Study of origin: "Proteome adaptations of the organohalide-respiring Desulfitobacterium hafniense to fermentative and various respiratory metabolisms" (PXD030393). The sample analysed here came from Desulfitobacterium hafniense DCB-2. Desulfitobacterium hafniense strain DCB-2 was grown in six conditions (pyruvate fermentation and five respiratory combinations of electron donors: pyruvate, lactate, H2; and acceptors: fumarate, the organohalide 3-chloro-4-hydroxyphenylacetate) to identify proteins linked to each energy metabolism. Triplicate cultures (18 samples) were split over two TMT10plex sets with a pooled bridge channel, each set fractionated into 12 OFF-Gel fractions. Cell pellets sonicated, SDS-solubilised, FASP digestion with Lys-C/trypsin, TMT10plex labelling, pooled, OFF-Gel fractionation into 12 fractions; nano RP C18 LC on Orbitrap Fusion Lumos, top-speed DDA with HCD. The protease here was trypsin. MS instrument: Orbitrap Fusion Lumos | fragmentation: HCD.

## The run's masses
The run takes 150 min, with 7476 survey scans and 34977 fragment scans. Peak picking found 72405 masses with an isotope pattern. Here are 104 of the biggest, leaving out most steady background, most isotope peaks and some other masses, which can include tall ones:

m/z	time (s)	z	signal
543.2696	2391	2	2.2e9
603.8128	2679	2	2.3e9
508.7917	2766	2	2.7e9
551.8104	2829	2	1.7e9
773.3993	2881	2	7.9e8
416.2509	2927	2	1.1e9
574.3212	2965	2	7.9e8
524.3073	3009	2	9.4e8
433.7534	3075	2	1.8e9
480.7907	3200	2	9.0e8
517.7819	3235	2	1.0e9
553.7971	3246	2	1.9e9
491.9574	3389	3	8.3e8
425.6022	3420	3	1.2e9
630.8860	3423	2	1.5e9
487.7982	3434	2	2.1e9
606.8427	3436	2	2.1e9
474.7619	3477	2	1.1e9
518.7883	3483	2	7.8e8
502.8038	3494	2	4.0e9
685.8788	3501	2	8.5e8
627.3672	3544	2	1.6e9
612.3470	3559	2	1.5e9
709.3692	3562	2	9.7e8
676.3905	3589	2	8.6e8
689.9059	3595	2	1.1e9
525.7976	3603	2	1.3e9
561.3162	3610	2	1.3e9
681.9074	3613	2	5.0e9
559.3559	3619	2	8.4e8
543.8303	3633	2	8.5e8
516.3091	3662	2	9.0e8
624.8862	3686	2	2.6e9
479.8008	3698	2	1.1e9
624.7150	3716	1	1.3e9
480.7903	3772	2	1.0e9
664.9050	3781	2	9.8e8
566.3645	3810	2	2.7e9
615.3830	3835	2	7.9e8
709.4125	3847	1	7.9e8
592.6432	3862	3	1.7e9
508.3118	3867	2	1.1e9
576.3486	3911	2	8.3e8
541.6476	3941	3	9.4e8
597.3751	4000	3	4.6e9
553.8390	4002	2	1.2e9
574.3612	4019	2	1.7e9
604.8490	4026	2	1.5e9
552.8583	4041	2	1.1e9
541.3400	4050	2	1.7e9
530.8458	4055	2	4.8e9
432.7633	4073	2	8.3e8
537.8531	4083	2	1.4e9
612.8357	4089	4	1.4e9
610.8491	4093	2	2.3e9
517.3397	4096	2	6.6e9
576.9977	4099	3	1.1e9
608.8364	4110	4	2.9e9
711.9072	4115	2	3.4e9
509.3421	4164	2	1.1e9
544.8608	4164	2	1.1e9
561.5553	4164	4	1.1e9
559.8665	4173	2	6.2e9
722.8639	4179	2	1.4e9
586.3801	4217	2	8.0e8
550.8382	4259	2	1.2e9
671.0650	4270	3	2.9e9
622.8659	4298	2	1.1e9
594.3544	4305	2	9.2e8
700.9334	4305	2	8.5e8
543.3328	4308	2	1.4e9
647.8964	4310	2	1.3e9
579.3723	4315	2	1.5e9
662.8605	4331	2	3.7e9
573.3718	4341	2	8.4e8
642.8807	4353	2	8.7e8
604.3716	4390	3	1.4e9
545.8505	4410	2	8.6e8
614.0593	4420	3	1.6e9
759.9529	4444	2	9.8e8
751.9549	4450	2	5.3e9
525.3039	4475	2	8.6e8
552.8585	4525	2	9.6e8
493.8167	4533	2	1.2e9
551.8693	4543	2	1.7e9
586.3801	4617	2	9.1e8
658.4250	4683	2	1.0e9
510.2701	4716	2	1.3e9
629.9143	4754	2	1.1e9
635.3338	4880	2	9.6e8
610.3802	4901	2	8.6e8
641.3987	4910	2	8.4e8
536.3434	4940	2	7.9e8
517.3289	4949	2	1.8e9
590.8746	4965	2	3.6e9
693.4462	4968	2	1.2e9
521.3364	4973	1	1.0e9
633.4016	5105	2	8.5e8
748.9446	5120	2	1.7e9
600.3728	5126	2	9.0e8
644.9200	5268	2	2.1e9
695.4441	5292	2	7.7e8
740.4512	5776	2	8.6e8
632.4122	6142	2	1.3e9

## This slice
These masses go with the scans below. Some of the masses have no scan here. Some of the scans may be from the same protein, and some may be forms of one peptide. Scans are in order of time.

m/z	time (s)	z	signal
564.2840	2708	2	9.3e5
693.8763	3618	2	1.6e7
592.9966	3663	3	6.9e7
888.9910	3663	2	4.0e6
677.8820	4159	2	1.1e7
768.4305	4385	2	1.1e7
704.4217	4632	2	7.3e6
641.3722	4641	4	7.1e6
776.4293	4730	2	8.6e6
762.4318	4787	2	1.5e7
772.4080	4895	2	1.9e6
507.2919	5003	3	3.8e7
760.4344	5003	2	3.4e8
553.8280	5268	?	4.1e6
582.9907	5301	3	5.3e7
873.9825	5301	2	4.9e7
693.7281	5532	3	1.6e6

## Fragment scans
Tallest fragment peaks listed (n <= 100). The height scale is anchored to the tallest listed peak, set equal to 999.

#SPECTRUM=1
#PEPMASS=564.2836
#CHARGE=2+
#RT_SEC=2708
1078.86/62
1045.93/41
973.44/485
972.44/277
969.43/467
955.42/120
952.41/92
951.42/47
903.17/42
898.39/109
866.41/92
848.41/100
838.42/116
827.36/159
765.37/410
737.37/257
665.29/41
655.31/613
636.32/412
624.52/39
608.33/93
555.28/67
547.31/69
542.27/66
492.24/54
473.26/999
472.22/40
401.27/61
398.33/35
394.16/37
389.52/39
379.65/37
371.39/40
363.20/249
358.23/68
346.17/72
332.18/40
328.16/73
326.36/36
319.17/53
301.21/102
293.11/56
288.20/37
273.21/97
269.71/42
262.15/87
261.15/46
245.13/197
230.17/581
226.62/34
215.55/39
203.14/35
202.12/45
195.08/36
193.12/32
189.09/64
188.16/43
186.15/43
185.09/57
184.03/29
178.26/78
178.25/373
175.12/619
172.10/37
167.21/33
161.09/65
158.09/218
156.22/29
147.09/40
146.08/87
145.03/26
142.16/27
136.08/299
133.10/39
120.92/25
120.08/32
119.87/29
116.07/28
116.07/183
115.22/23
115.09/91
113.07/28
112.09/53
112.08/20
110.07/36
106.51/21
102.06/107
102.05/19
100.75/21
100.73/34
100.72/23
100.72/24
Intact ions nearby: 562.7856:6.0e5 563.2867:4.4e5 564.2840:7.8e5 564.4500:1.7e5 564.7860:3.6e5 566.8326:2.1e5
Marked peaks:
175.12 y1
262.15 y2
363.20 y3
492.24 y4
655.31 y5
827.36 y7
301.21 b1
358.23 b2
473.26 b3
636.32 b4
765.37 b5
866.41 b6
158.09 y1-NH3
245.13 y2-NH3
346.17 y3-NH3
848.41 b6-H2O
273.21 a1
608.33 a4
737.37 a5
838.42 a6
555.28 parent-H2O++
161.09 int(TS-CO)
189.09 int(TS)
293.11 int(YQ(deam))
394.16 int(YQ(deam)T)
112.09 Imm-R-NH3
136.08 Imm-Y
230.17 tag ion
Top candidate: (tmt)-AGDYQ(deam)TSR 99%

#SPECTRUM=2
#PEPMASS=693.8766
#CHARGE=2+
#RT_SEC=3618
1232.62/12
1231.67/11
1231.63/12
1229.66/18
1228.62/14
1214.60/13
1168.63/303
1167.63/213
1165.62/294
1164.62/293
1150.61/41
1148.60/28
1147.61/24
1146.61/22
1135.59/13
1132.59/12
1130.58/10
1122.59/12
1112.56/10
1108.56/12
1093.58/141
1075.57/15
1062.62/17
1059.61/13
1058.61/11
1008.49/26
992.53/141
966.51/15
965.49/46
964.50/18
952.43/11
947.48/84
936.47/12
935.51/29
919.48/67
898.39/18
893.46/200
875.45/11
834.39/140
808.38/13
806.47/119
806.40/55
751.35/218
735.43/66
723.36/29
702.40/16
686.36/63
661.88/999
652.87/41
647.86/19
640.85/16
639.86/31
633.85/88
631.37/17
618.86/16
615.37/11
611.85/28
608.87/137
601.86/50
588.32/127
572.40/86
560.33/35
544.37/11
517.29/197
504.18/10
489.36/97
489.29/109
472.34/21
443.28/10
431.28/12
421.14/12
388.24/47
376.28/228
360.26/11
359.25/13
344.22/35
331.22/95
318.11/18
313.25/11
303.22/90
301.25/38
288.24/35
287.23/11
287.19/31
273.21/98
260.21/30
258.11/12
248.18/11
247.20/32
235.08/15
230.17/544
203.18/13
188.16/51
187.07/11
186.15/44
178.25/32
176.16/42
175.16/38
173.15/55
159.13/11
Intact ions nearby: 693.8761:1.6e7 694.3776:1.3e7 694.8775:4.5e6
Marked peaks:
376.28 y1
489.36 y2
331.22 b1
388.24 b2
517.29 b3
588.32 b4
751.35 b5
898.39 b6
359.25 y1-NH3
472.34 y2-NH3
572.40 y3-CH4SO
735.43 y4-CH4SO
806.47 y5-CH4SO
935.51 y6-CH4SO
992.53 y7-CH4SO
834.39 b6-CH4SO
947.48 b7-CH4SO
303.22 a1
489.29 a3
560.33 a4
723.36 a5
661.88 parent-CH4SO++
230.17 tag ion
Top candidate: (tmt)-TGEAM(diox)M(ox)IK(tmt) 90%

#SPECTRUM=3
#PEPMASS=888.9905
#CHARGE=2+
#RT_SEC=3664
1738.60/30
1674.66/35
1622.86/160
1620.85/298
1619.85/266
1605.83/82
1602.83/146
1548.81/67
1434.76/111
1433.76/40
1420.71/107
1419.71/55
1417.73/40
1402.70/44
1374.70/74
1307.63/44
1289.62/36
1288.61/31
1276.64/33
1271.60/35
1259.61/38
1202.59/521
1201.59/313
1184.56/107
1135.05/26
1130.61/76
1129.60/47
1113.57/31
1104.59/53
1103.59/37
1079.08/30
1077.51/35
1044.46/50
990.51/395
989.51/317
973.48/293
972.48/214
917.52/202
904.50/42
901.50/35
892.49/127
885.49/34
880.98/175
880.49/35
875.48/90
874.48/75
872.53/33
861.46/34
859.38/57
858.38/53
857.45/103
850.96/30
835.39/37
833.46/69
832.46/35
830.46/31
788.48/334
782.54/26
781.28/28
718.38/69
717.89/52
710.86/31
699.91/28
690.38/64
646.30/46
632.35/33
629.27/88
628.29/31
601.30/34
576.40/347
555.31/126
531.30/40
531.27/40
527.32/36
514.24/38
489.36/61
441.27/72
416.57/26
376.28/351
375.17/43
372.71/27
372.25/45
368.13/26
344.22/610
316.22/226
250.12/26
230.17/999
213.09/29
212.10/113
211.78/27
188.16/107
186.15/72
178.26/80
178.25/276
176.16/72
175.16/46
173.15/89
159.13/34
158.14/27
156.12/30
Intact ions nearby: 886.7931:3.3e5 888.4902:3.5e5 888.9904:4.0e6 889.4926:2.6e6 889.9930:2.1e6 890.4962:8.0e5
Marked peaks:
376.28 y1
489.36 y2
576.40 y3
788.48 y5
1433.76 y10
344.22 b1
441.27 b2
555.31 b3
718.38 b4
874.48 b5
989.51 b6
1201.59 b8
601.30 b8++
1288.61 b9
885.49 y6-H2O
857.45 b5-NH3
972.48 b6-NH3
1184.56 b8-NH3
1271.60 b9-NH3
316.22 a1
527.32 a3
690.38 a4
375.17 int(PNY)
531.27 int(PNYR)
646.30 int(PNYRD)
230.17 tag ion
990.51 b6 isotope
1289.62 b9 isotope
Top candidate: (tmt)-NPNYRDPDSIK(tmt) 99%

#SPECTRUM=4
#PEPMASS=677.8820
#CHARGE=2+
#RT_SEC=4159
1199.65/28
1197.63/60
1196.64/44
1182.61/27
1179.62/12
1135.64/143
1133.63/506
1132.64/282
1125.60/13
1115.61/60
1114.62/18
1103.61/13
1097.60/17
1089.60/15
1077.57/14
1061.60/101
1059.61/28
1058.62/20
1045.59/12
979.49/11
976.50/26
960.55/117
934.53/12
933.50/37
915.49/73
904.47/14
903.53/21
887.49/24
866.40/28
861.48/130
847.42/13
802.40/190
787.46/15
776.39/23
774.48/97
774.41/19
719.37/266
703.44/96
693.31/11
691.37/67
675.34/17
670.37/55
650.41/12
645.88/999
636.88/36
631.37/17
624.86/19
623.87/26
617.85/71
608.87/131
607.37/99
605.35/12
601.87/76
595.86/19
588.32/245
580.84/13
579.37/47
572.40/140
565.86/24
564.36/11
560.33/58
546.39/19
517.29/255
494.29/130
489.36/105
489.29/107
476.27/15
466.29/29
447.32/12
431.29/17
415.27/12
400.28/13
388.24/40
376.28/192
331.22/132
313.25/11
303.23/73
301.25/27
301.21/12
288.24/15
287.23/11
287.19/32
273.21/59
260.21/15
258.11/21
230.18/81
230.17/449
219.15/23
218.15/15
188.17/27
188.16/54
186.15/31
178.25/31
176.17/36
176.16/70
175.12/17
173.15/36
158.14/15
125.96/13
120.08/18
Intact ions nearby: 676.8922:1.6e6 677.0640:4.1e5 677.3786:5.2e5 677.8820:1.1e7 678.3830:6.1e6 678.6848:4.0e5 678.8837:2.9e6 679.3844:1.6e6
Relative to scan 2, the neutral mass is about 31.99 Da lighter. Recurring here: scan 2's b1, b2, b3, b4, y1 and y2. Moved by the same mass: scan 2's b5 to 719.37, b6 to 866.40.
Marked peaks:
376.28 y1
489.36 y2
331.22 b1
388.24 b2
517.29 b3
588.32 b4
719.37 b5
866.40 b6
979.49 b7
572.40 y3-CH4SO
703.44 y4-CH4SO
774.48 y5-CH4SO
903.53 y6-CH4SO
960.55 y7-CH4SO
802.40 b6-CH4SO
915.49 b7-CH4SO
303.23 a1
489.29 a3
560.33 a4
691.37 a5
645.88 parent-CH4SO++
258.11 int(GEA)
230.17 tag ion
Top candidate: (tmt)-TGEAMM(ox)IK(tmt) 98%

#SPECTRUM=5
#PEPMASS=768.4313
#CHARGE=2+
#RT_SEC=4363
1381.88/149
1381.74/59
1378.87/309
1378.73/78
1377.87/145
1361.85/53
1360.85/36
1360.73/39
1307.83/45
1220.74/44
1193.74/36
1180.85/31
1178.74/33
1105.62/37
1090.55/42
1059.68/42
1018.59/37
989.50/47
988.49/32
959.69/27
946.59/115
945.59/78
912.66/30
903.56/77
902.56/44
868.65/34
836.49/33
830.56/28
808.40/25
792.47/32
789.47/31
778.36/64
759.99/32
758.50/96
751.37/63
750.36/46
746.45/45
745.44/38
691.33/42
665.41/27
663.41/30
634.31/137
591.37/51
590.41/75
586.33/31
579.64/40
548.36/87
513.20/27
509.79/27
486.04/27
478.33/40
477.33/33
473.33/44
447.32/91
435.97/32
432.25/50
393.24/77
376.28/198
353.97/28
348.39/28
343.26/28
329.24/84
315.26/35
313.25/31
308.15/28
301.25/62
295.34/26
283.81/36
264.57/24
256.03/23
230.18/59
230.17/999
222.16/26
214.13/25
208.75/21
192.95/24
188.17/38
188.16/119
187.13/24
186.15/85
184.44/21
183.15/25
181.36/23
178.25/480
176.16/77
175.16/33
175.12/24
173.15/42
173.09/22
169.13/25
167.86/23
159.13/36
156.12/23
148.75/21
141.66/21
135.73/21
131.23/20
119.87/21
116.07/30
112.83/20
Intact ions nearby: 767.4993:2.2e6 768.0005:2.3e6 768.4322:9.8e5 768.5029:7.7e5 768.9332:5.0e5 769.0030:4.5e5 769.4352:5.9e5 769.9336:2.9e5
Marked peaks:
376.28 y1
447.32 y2
548.36 y3
758.50 y5
902.56 y7
432.25 b1
634.31 b3
691.33 b4
778.36 b5
988.49 b7
750.36 a5
230.17 tag ion
Top candidate: (tmt)-W(ox)SDGSPLTAK(tmt) 40%; or anything else 60%

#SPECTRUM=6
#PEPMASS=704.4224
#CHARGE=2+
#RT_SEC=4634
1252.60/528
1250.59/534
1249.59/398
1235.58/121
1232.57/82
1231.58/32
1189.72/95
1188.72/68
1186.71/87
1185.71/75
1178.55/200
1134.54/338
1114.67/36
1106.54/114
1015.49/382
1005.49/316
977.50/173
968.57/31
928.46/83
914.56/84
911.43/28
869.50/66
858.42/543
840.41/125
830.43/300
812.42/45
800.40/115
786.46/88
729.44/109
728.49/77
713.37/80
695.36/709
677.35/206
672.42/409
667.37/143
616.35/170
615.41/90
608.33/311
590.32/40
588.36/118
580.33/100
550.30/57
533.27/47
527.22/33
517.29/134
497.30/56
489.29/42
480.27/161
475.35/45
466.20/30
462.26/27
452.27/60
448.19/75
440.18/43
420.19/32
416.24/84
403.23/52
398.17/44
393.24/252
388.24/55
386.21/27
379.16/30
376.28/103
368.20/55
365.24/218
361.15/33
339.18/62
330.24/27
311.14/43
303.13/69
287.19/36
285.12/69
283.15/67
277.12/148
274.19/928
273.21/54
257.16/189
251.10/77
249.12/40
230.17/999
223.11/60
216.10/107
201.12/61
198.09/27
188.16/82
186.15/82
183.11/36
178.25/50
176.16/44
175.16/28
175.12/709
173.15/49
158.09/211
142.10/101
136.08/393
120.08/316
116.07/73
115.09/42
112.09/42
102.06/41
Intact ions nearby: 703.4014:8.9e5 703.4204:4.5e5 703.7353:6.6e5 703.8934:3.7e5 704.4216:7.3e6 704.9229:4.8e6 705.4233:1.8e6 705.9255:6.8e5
Marked peaks:
376.28 y1
475.35 y2
287.19 b1
416.24 b2
517.29 b3
616.35 b4
729.44 b5
786.46 b6
615.41 y4-CH4SO
728.49 y5-CH4SO
869.50 b7-CH4SO
968.57 b8-CH4SO
388.24 a2
489.29 a3
588.36 a4
672.42 parent-CH4SO++
102.06 Imm-E
230.17 tag ion
Top candidate: (tmt)-GETVLGM(ox)VK(tmt) 85%; or anything else 15%

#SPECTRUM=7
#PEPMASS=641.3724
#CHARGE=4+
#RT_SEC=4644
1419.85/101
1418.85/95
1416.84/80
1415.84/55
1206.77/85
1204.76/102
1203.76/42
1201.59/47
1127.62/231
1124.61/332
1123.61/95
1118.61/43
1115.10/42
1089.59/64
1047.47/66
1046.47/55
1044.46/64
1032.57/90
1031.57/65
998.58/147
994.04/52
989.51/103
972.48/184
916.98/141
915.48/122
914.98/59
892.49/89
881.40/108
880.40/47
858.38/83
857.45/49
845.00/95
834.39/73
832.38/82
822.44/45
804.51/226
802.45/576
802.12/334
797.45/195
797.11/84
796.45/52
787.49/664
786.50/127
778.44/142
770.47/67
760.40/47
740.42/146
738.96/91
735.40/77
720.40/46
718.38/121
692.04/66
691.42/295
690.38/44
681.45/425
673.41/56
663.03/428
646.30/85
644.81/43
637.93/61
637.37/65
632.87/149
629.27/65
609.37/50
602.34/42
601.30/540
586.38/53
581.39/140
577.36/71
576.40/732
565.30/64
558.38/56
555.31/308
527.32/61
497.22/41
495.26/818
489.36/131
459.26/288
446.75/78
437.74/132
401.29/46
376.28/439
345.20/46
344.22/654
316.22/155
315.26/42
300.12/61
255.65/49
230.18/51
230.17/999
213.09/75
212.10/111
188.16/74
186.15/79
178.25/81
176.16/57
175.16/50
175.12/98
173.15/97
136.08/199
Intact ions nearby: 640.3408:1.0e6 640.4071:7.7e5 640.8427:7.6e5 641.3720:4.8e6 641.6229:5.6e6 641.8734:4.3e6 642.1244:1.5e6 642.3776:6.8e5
Relative to scan 3, the neutral mass is about 785.49 Da heavier. Shared peaks include scan 3's b3, b4, b6, b8, b8++, y1, y2 and y3.
Marked peaks:
376.28 y1
489.36 y2
576.40 y3
691.42 y4
804.51 y5
581.39 y6++
637.93 y7++
681.45 y8++
738.96 y9++
787.49 y10++
845.00 y11++
740.42 y15+++
344.22 b1
555.31 b3
718.38 b4
437.74 b5++
989.51 b6
495.26 b6++
1201.59 b8
601.30 b8++
644.81 b9++
994.04 b13++
663.03 b13+++
692.04 b14+++
558.38 y3-H2O
673.41 y4-H2O
786.50 y5-H2O
857.45 b5-NH3
972.48 b6-NH3
316.22 a1
527.32 a3
690.38 a4
212.10 int(PN)
213.09 int(DP)
300.12 int(PDS)
586.38 int(K(tmt)LD)
646.30 int(PNYRD)
770.47 int(PDSIK(tmt))
136.08 Imm-Y
230.17 tag ion
Top candidate: (tmt)-NPNYRDPDSIK(tmt)LDSIK(tmt) 99%

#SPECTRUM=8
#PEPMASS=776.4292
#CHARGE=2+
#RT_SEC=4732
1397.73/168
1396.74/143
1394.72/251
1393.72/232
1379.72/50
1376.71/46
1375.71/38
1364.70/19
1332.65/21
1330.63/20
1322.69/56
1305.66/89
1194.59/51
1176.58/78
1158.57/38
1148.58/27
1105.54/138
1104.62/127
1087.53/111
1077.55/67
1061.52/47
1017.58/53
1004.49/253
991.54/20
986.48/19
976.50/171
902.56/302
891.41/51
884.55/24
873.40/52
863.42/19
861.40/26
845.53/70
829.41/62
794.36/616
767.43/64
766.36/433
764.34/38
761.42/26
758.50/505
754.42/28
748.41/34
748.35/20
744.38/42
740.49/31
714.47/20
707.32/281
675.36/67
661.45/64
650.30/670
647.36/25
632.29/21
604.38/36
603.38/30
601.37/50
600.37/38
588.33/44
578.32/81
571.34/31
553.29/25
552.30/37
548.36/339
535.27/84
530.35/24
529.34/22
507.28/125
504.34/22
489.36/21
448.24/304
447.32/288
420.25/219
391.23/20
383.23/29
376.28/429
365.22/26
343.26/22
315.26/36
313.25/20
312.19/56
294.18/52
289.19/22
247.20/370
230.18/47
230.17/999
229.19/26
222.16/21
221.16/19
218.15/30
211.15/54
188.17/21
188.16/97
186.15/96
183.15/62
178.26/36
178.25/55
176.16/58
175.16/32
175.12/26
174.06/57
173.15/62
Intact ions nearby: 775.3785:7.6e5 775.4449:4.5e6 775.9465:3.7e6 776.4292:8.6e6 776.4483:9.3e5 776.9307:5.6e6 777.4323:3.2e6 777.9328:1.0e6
Marked peaks:
376.28 y1
447.32 y2
548.36 y3
661.45 y4
758.50 y5
845.53 y6
902.56 y7
1017.58 y8
1104.62 y9
448.24 b1
535.27 b2
650.30 b3
707.32 b4
794.36 b5
891.41 b6
1004.49 b7
1105.54 b8
1176.58 b9
530.35 y3-H2O
740.49 y5-H2O
884.55 y7-H2O
632.29 b3-H2O
873.40 b6-H2O
986.48 b7-H2O
1087.53 b8-H2O
1158.57 b9-H2O
420.25 a1
507.28 a2
766.36 a5
863.42 a6
976.50 a7
1077.55 a8
1148.58 a9
767.43 parent-H2O++
183.15 int(PL-CO)
211.15 int(PL)
294.18 int(PLT-H2O)
312.19 int(PLT)
383.23 int(PLTA)
230.17 tag ion
Top candidate: (tmt)-W(diox)SDGSPLTAK(tmt) 90%

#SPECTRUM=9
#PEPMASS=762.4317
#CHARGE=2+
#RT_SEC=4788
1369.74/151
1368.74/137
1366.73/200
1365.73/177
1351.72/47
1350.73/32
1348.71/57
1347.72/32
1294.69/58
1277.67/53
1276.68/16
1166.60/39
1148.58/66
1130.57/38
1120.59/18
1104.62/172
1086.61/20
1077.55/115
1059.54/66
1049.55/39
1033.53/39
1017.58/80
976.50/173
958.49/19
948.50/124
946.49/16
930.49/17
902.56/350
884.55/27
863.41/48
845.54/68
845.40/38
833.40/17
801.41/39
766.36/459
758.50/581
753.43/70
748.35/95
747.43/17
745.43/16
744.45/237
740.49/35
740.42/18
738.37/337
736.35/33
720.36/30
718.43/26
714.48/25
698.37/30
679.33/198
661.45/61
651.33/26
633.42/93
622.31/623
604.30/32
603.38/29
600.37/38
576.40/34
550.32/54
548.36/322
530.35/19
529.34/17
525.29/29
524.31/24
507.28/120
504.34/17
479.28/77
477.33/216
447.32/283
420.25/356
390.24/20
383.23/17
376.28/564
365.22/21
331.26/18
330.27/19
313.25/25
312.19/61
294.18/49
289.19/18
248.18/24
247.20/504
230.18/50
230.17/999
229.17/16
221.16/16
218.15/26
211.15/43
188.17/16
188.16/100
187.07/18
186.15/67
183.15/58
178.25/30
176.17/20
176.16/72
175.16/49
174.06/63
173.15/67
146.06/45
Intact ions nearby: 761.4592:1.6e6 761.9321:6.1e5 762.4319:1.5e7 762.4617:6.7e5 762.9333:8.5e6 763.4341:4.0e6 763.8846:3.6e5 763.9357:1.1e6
Compared with scan 8, this peptide measures about 28.00 Da lighter. Recurring here: scan 8's y2, y3, y4, y5, y6, y7, y8 and y9. Shifted by that mass: scan 8's b1 to 420.25, b2 to 507.28, b3 to 622.31, b4 to 679.33, b5 to 766.36.
Marked peaks:
376.28 y1
447.32 y2
548.36 y3
661.45 y4
758.50 y5
845.54 y6
902.56 y7
1017.58 y8
1104.62 y9
420.25 b1
507.28 b2
622.31 b3
679.33 b4
766.36 b5
863.41 b6
976.50 b7
1077.55 b8
1148.58 b9
530.35 y3-H2O
740.49 y5-H2O
884.55 y7-H2O
1086.61 y9-H2O
604.30 b3-H2O
748.35 b5-H2O
845.40 b6-H2O
958.49 b7-H2O
1059.54 b8-H2O
1130.57 b9-H2O
479.28 a2
651.33 a4
738.37 a5
948.50 a7
1049.55 a8
1120.59 a9
753.43 parent-H2O++
183.15 int(PL-CO)
211.15 int(PL)
294.18 int(PLT-H2O)
312.19 int(PLT)
383.23 int(PLTA)
230.17 tag ion
Top candidate: (tmt)-W(kyn)SDGSPLTAK(tmt) 90%

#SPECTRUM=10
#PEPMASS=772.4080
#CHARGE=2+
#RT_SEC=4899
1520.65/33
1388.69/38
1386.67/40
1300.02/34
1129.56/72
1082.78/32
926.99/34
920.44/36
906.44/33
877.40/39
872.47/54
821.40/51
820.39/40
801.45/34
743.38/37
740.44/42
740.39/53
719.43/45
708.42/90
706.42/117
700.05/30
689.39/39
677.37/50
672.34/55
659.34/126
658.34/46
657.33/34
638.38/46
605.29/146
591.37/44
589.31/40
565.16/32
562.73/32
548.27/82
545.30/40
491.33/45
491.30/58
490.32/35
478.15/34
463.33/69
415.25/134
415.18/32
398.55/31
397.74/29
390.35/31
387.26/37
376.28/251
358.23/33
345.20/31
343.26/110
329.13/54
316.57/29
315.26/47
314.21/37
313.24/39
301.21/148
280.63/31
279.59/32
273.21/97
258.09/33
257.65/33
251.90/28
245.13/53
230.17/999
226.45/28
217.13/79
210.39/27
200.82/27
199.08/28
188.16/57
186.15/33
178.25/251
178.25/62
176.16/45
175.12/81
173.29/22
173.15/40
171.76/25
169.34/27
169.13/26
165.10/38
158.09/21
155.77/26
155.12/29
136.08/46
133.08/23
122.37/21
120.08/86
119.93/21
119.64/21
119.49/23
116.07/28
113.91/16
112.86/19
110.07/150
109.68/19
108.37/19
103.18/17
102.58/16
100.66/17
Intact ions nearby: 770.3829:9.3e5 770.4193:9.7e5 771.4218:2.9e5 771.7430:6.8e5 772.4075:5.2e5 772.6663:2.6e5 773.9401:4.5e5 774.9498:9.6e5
Marked peaks:
376.28 y1
491.30 y2
638.38 y3
801.45 y4
872.47 y5
1129.56 y7
301.21 b1
415.25 b2
672.34 b4
743.38 b5
906.44 b6
273.21 a1
387.26 a2
329.13 int(PC(cam)A)
120.08 Imm-F
136.08 Imm-Y
230.17 tag ion
Top candidate: (tmt)-ANPC(cam)AYFDK(tmt) 99%

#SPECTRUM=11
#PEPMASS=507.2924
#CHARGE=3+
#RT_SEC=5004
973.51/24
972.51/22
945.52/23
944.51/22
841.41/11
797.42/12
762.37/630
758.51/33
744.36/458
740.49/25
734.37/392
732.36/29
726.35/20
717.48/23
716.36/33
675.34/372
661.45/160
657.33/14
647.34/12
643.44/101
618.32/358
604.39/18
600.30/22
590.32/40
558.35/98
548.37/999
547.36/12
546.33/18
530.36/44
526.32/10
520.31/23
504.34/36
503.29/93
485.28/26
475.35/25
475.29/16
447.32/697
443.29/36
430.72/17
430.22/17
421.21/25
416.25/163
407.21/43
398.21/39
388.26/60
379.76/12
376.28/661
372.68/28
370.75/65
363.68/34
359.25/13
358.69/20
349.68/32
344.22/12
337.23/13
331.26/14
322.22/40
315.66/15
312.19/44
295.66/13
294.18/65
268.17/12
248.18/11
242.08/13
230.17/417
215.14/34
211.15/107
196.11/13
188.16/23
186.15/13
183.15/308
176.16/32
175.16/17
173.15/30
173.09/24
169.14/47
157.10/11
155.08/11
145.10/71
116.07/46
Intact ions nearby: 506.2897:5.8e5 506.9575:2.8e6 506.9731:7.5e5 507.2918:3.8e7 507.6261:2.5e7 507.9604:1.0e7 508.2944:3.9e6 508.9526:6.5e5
Against scan 9, this peptide measures about 3.99 Da lighter. Shared peaks include scan 9's y1, y2, y3, y4 and y5. Moved by the same mass: scan 9's b1 to 416.25, b2 to 503.29, b3 to 618.32, b4 to 675.34, b5 to 762.37.
Marked peaks:
376.28 y1
447.32 y2
548.37 y3
661.45 y4
758.51 y5
379.76 y5++
416.25 b1
503.29 b2
618.32 b3
675.34 b4
762.37 b5
972.51 b7
359.25 y1-NH3
530.36 y3-H2O
643.44 y4-H2O
322.22 y4-H2O++
740.49 y5-H2O
370.75 y5-H2O++
485.28 b2-H2O
600.30 b3-H2O
657.33 b4-H2O
744.36 b5-H2O
841.41 b6-H2O
388.26 a1
475.29 a2
590.32 a3
647.34 a4
734.37 a5
944.51 a7
145.10 int(TA-CO)
155.08 int(TA-H2O)
173.09 int(TA)
183.15 int(PL-CO)
211.15 int(PL)
215.14 int(LT)
294.18 int(PLT-H2O)
312.19 int(PLT)
230.17 tag ion
945.52 a7 isotope
973.51 b7 isotope
Top candidate: (tmt)-WSDGSPLTAK(tmt) 99%

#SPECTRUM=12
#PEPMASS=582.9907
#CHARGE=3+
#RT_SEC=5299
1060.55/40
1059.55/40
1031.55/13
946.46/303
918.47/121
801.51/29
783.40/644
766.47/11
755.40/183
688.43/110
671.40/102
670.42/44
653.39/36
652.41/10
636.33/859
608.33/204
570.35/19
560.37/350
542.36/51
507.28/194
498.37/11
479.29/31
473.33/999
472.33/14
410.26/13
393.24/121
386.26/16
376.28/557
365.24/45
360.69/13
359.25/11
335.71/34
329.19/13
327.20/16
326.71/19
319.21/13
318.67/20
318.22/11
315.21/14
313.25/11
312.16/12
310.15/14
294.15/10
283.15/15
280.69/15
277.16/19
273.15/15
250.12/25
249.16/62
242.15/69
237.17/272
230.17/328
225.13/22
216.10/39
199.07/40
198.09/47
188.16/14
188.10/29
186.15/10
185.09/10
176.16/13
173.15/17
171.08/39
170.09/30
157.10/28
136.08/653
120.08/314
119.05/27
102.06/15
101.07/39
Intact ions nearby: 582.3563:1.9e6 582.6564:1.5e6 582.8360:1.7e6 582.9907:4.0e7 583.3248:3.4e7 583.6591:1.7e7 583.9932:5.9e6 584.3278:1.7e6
Marked peaks:
376.28 y1
473.33 y2
237.17 y2++
560.37 y3
280.69 y3++
688.43 y4
801.51 y5
393.24 b1
507.28 b2
636.33 b3
783.40 b4
946.46 b5
1059.55 b6
359.25 y1-NH3
542.36 y3-H2O
670.42 y4-H2O
671.40 y4-NH3
335.71 y4-H2O++
365.24 a1
479.29 a2
608.33 a3
755.40 a4
918.47 a5
1031.55 a6
157.10 int(SP-CO)
185.09 int(SP)
188.10 int(QS-CO)
198.09 int(QS-H2O)
216.10 int(QS)
242.15 int(LQ)
249.16 int(YL-CO)
277.16 int(YL)
329.19 int(LQS)
101.07 Imm-Q
102.06 Imm-E
120.08 Imm-F
136.08 Imm-Y
230.17 tag ion
1060.55 b6 isotope
Top candidate: (tmt)-YNEFYLQSPK(tmt) 99%

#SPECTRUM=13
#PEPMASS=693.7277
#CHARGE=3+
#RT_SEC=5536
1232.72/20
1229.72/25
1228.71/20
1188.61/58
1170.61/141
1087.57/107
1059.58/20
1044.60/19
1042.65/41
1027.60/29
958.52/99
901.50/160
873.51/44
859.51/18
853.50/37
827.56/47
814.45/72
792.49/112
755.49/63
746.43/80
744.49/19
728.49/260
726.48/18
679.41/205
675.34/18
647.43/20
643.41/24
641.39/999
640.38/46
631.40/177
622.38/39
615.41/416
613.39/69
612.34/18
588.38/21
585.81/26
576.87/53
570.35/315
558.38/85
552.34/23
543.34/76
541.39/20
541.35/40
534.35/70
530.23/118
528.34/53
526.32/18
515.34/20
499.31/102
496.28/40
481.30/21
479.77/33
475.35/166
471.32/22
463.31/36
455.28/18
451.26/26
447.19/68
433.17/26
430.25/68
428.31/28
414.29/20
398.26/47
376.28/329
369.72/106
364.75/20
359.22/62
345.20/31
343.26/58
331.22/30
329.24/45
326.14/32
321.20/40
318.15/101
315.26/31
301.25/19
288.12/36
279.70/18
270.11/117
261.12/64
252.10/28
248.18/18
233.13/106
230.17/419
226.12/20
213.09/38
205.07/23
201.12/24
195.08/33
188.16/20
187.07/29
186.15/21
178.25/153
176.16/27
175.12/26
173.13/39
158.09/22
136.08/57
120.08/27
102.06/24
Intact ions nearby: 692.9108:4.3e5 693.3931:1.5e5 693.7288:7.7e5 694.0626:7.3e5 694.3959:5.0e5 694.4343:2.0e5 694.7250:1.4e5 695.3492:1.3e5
Against scan 6, the neutral mass is about 671.33 Da heavier. Shared peaks include scan 6's y1 and y2. Moved by the same mass: scan 6's b1 to 958.52 (b8 here), b2 to 1087.57 (b9 here), b3 to 1188.61 (b10 here).
Marked peaks:
376.28 y1
475.35 y2
622.38 y3
679.41 y4
792.49 y5
398.26 b2
499.31 b3
570.35 b4
641.39 b5
901.50 b7
958.52 b8
1087.57 b9
1188.61 b10
558.38 y3-CH4SO
615.41 y4-CH4SO
728.49 y5-CH4SO
827.56 y6-CH4SO
481.30 b3-H2O
552.34 b4-H2O
1170.61 b10-H2O
471.32 a3
613.39 a5
873.51 a7
1059.58 a9
173.13 int(TV-CO)
187.07 int(GE)
201.12 int(TV)
205.07 int(GM(ox))
233.13 int(PY-CO)
261.12 int(PY)
270.11 int(GET-H2O)
288.12 int(GET)
318.15 int(PYG)
447.19 int(PYGE)
102.06 Imm-E
136.08 Imm-Y
230.17 tag ion
Top candidate: (tmt)-PATAAPYGETVLGM(ox)VK(tmt) 99%

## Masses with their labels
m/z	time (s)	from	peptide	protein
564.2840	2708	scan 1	(tmt)-AGDYQ(deam)TSR	Extracellular solute-binding protein family 5 (B8FZX8)
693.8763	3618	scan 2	(tmt)-TGEAM(diox)M(ox)IK(tmt)	Extracellular solute-binding protein family 5 (B8FZX8)
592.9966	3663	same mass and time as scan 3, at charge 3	(tmt)-NPNYRDPDSIK(tmt)	Extracellular solute-binding protein family 5 (B8FZX8)
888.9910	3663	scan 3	(tmt)-NPNYRDPDSIK(tmt)	Extracellular solute-binding protein family 5 (B8FZX8)
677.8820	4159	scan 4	(tmt)-TGEAMM(ox)IK(tmt)	Extracellular solute-binding protein family 5 (B8FZX8)
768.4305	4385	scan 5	(tmt)-W(ox)SDGSPLTAK(tmt) (only a guess)	Extracellular solute-binding protein family 5 (B8FZX8), if the peptide is right
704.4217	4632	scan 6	(tmt)-GETVLGM(ox)VK(tmt)	Extracellular solute-binding protein family 5 (B8FZX8)
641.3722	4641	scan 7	(tmt)-NPNYRDPDSIK(tmt)LDSIK(tmt)	Extracellular solute-binding protein family 5 (B8FZX8)
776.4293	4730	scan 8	(tmt)-W(diox)SDGSPLTAK(tmt)	Extracellular solute-binding protein family 5 (B8FZX8)
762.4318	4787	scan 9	(tmt)-W(kyn)SDGSPLTAK(tmt)	Extracellular solute-binding protein family 5 (B8FZX8)
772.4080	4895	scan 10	(tmt)-ANPC(cam)AYFDK(tmt)	Extracellular solute-binding protein family 5 (B8FZX8)
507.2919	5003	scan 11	(tmt)-WSDGSPLTAK(tmt)	Extracellular solute-binding protein family 5 (B8FZX8)
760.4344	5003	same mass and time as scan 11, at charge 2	(tmt)-WSDGSPLTAK(tmt)	Extracellular solute-binding protein family 5 (B8FZX8)
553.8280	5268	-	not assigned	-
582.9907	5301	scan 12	(tmt)-YNEFYLQSPK(tmt)	Extracellular solute-binding protein family 5 (B8FZX8)
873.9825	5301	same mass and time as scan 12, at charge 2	(tmt)-YNEFYLQSPK(tmt)	Extracellular solute-binding protein family 5 (B8FZX8)
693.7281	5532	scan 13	(tmt)-PATAAPYGETVLGM(ox)VK(tmt)	Extracellular solute-binding protein family 5 (B8FZX8)

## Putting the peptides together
- Scans 1, 2, 3, 4, 6, 7, 8, 9, 10, 11, 12 and 13: 9 peptides of Extracellular solute-binding protein family 5 (Dhaf_3016, B8FZX8). These scans cover residues 108-117, 129-144, 172-180, 231-246, 262-269, 436-443 and 515-524 of its 545 residues. Scan 5 may belong here too.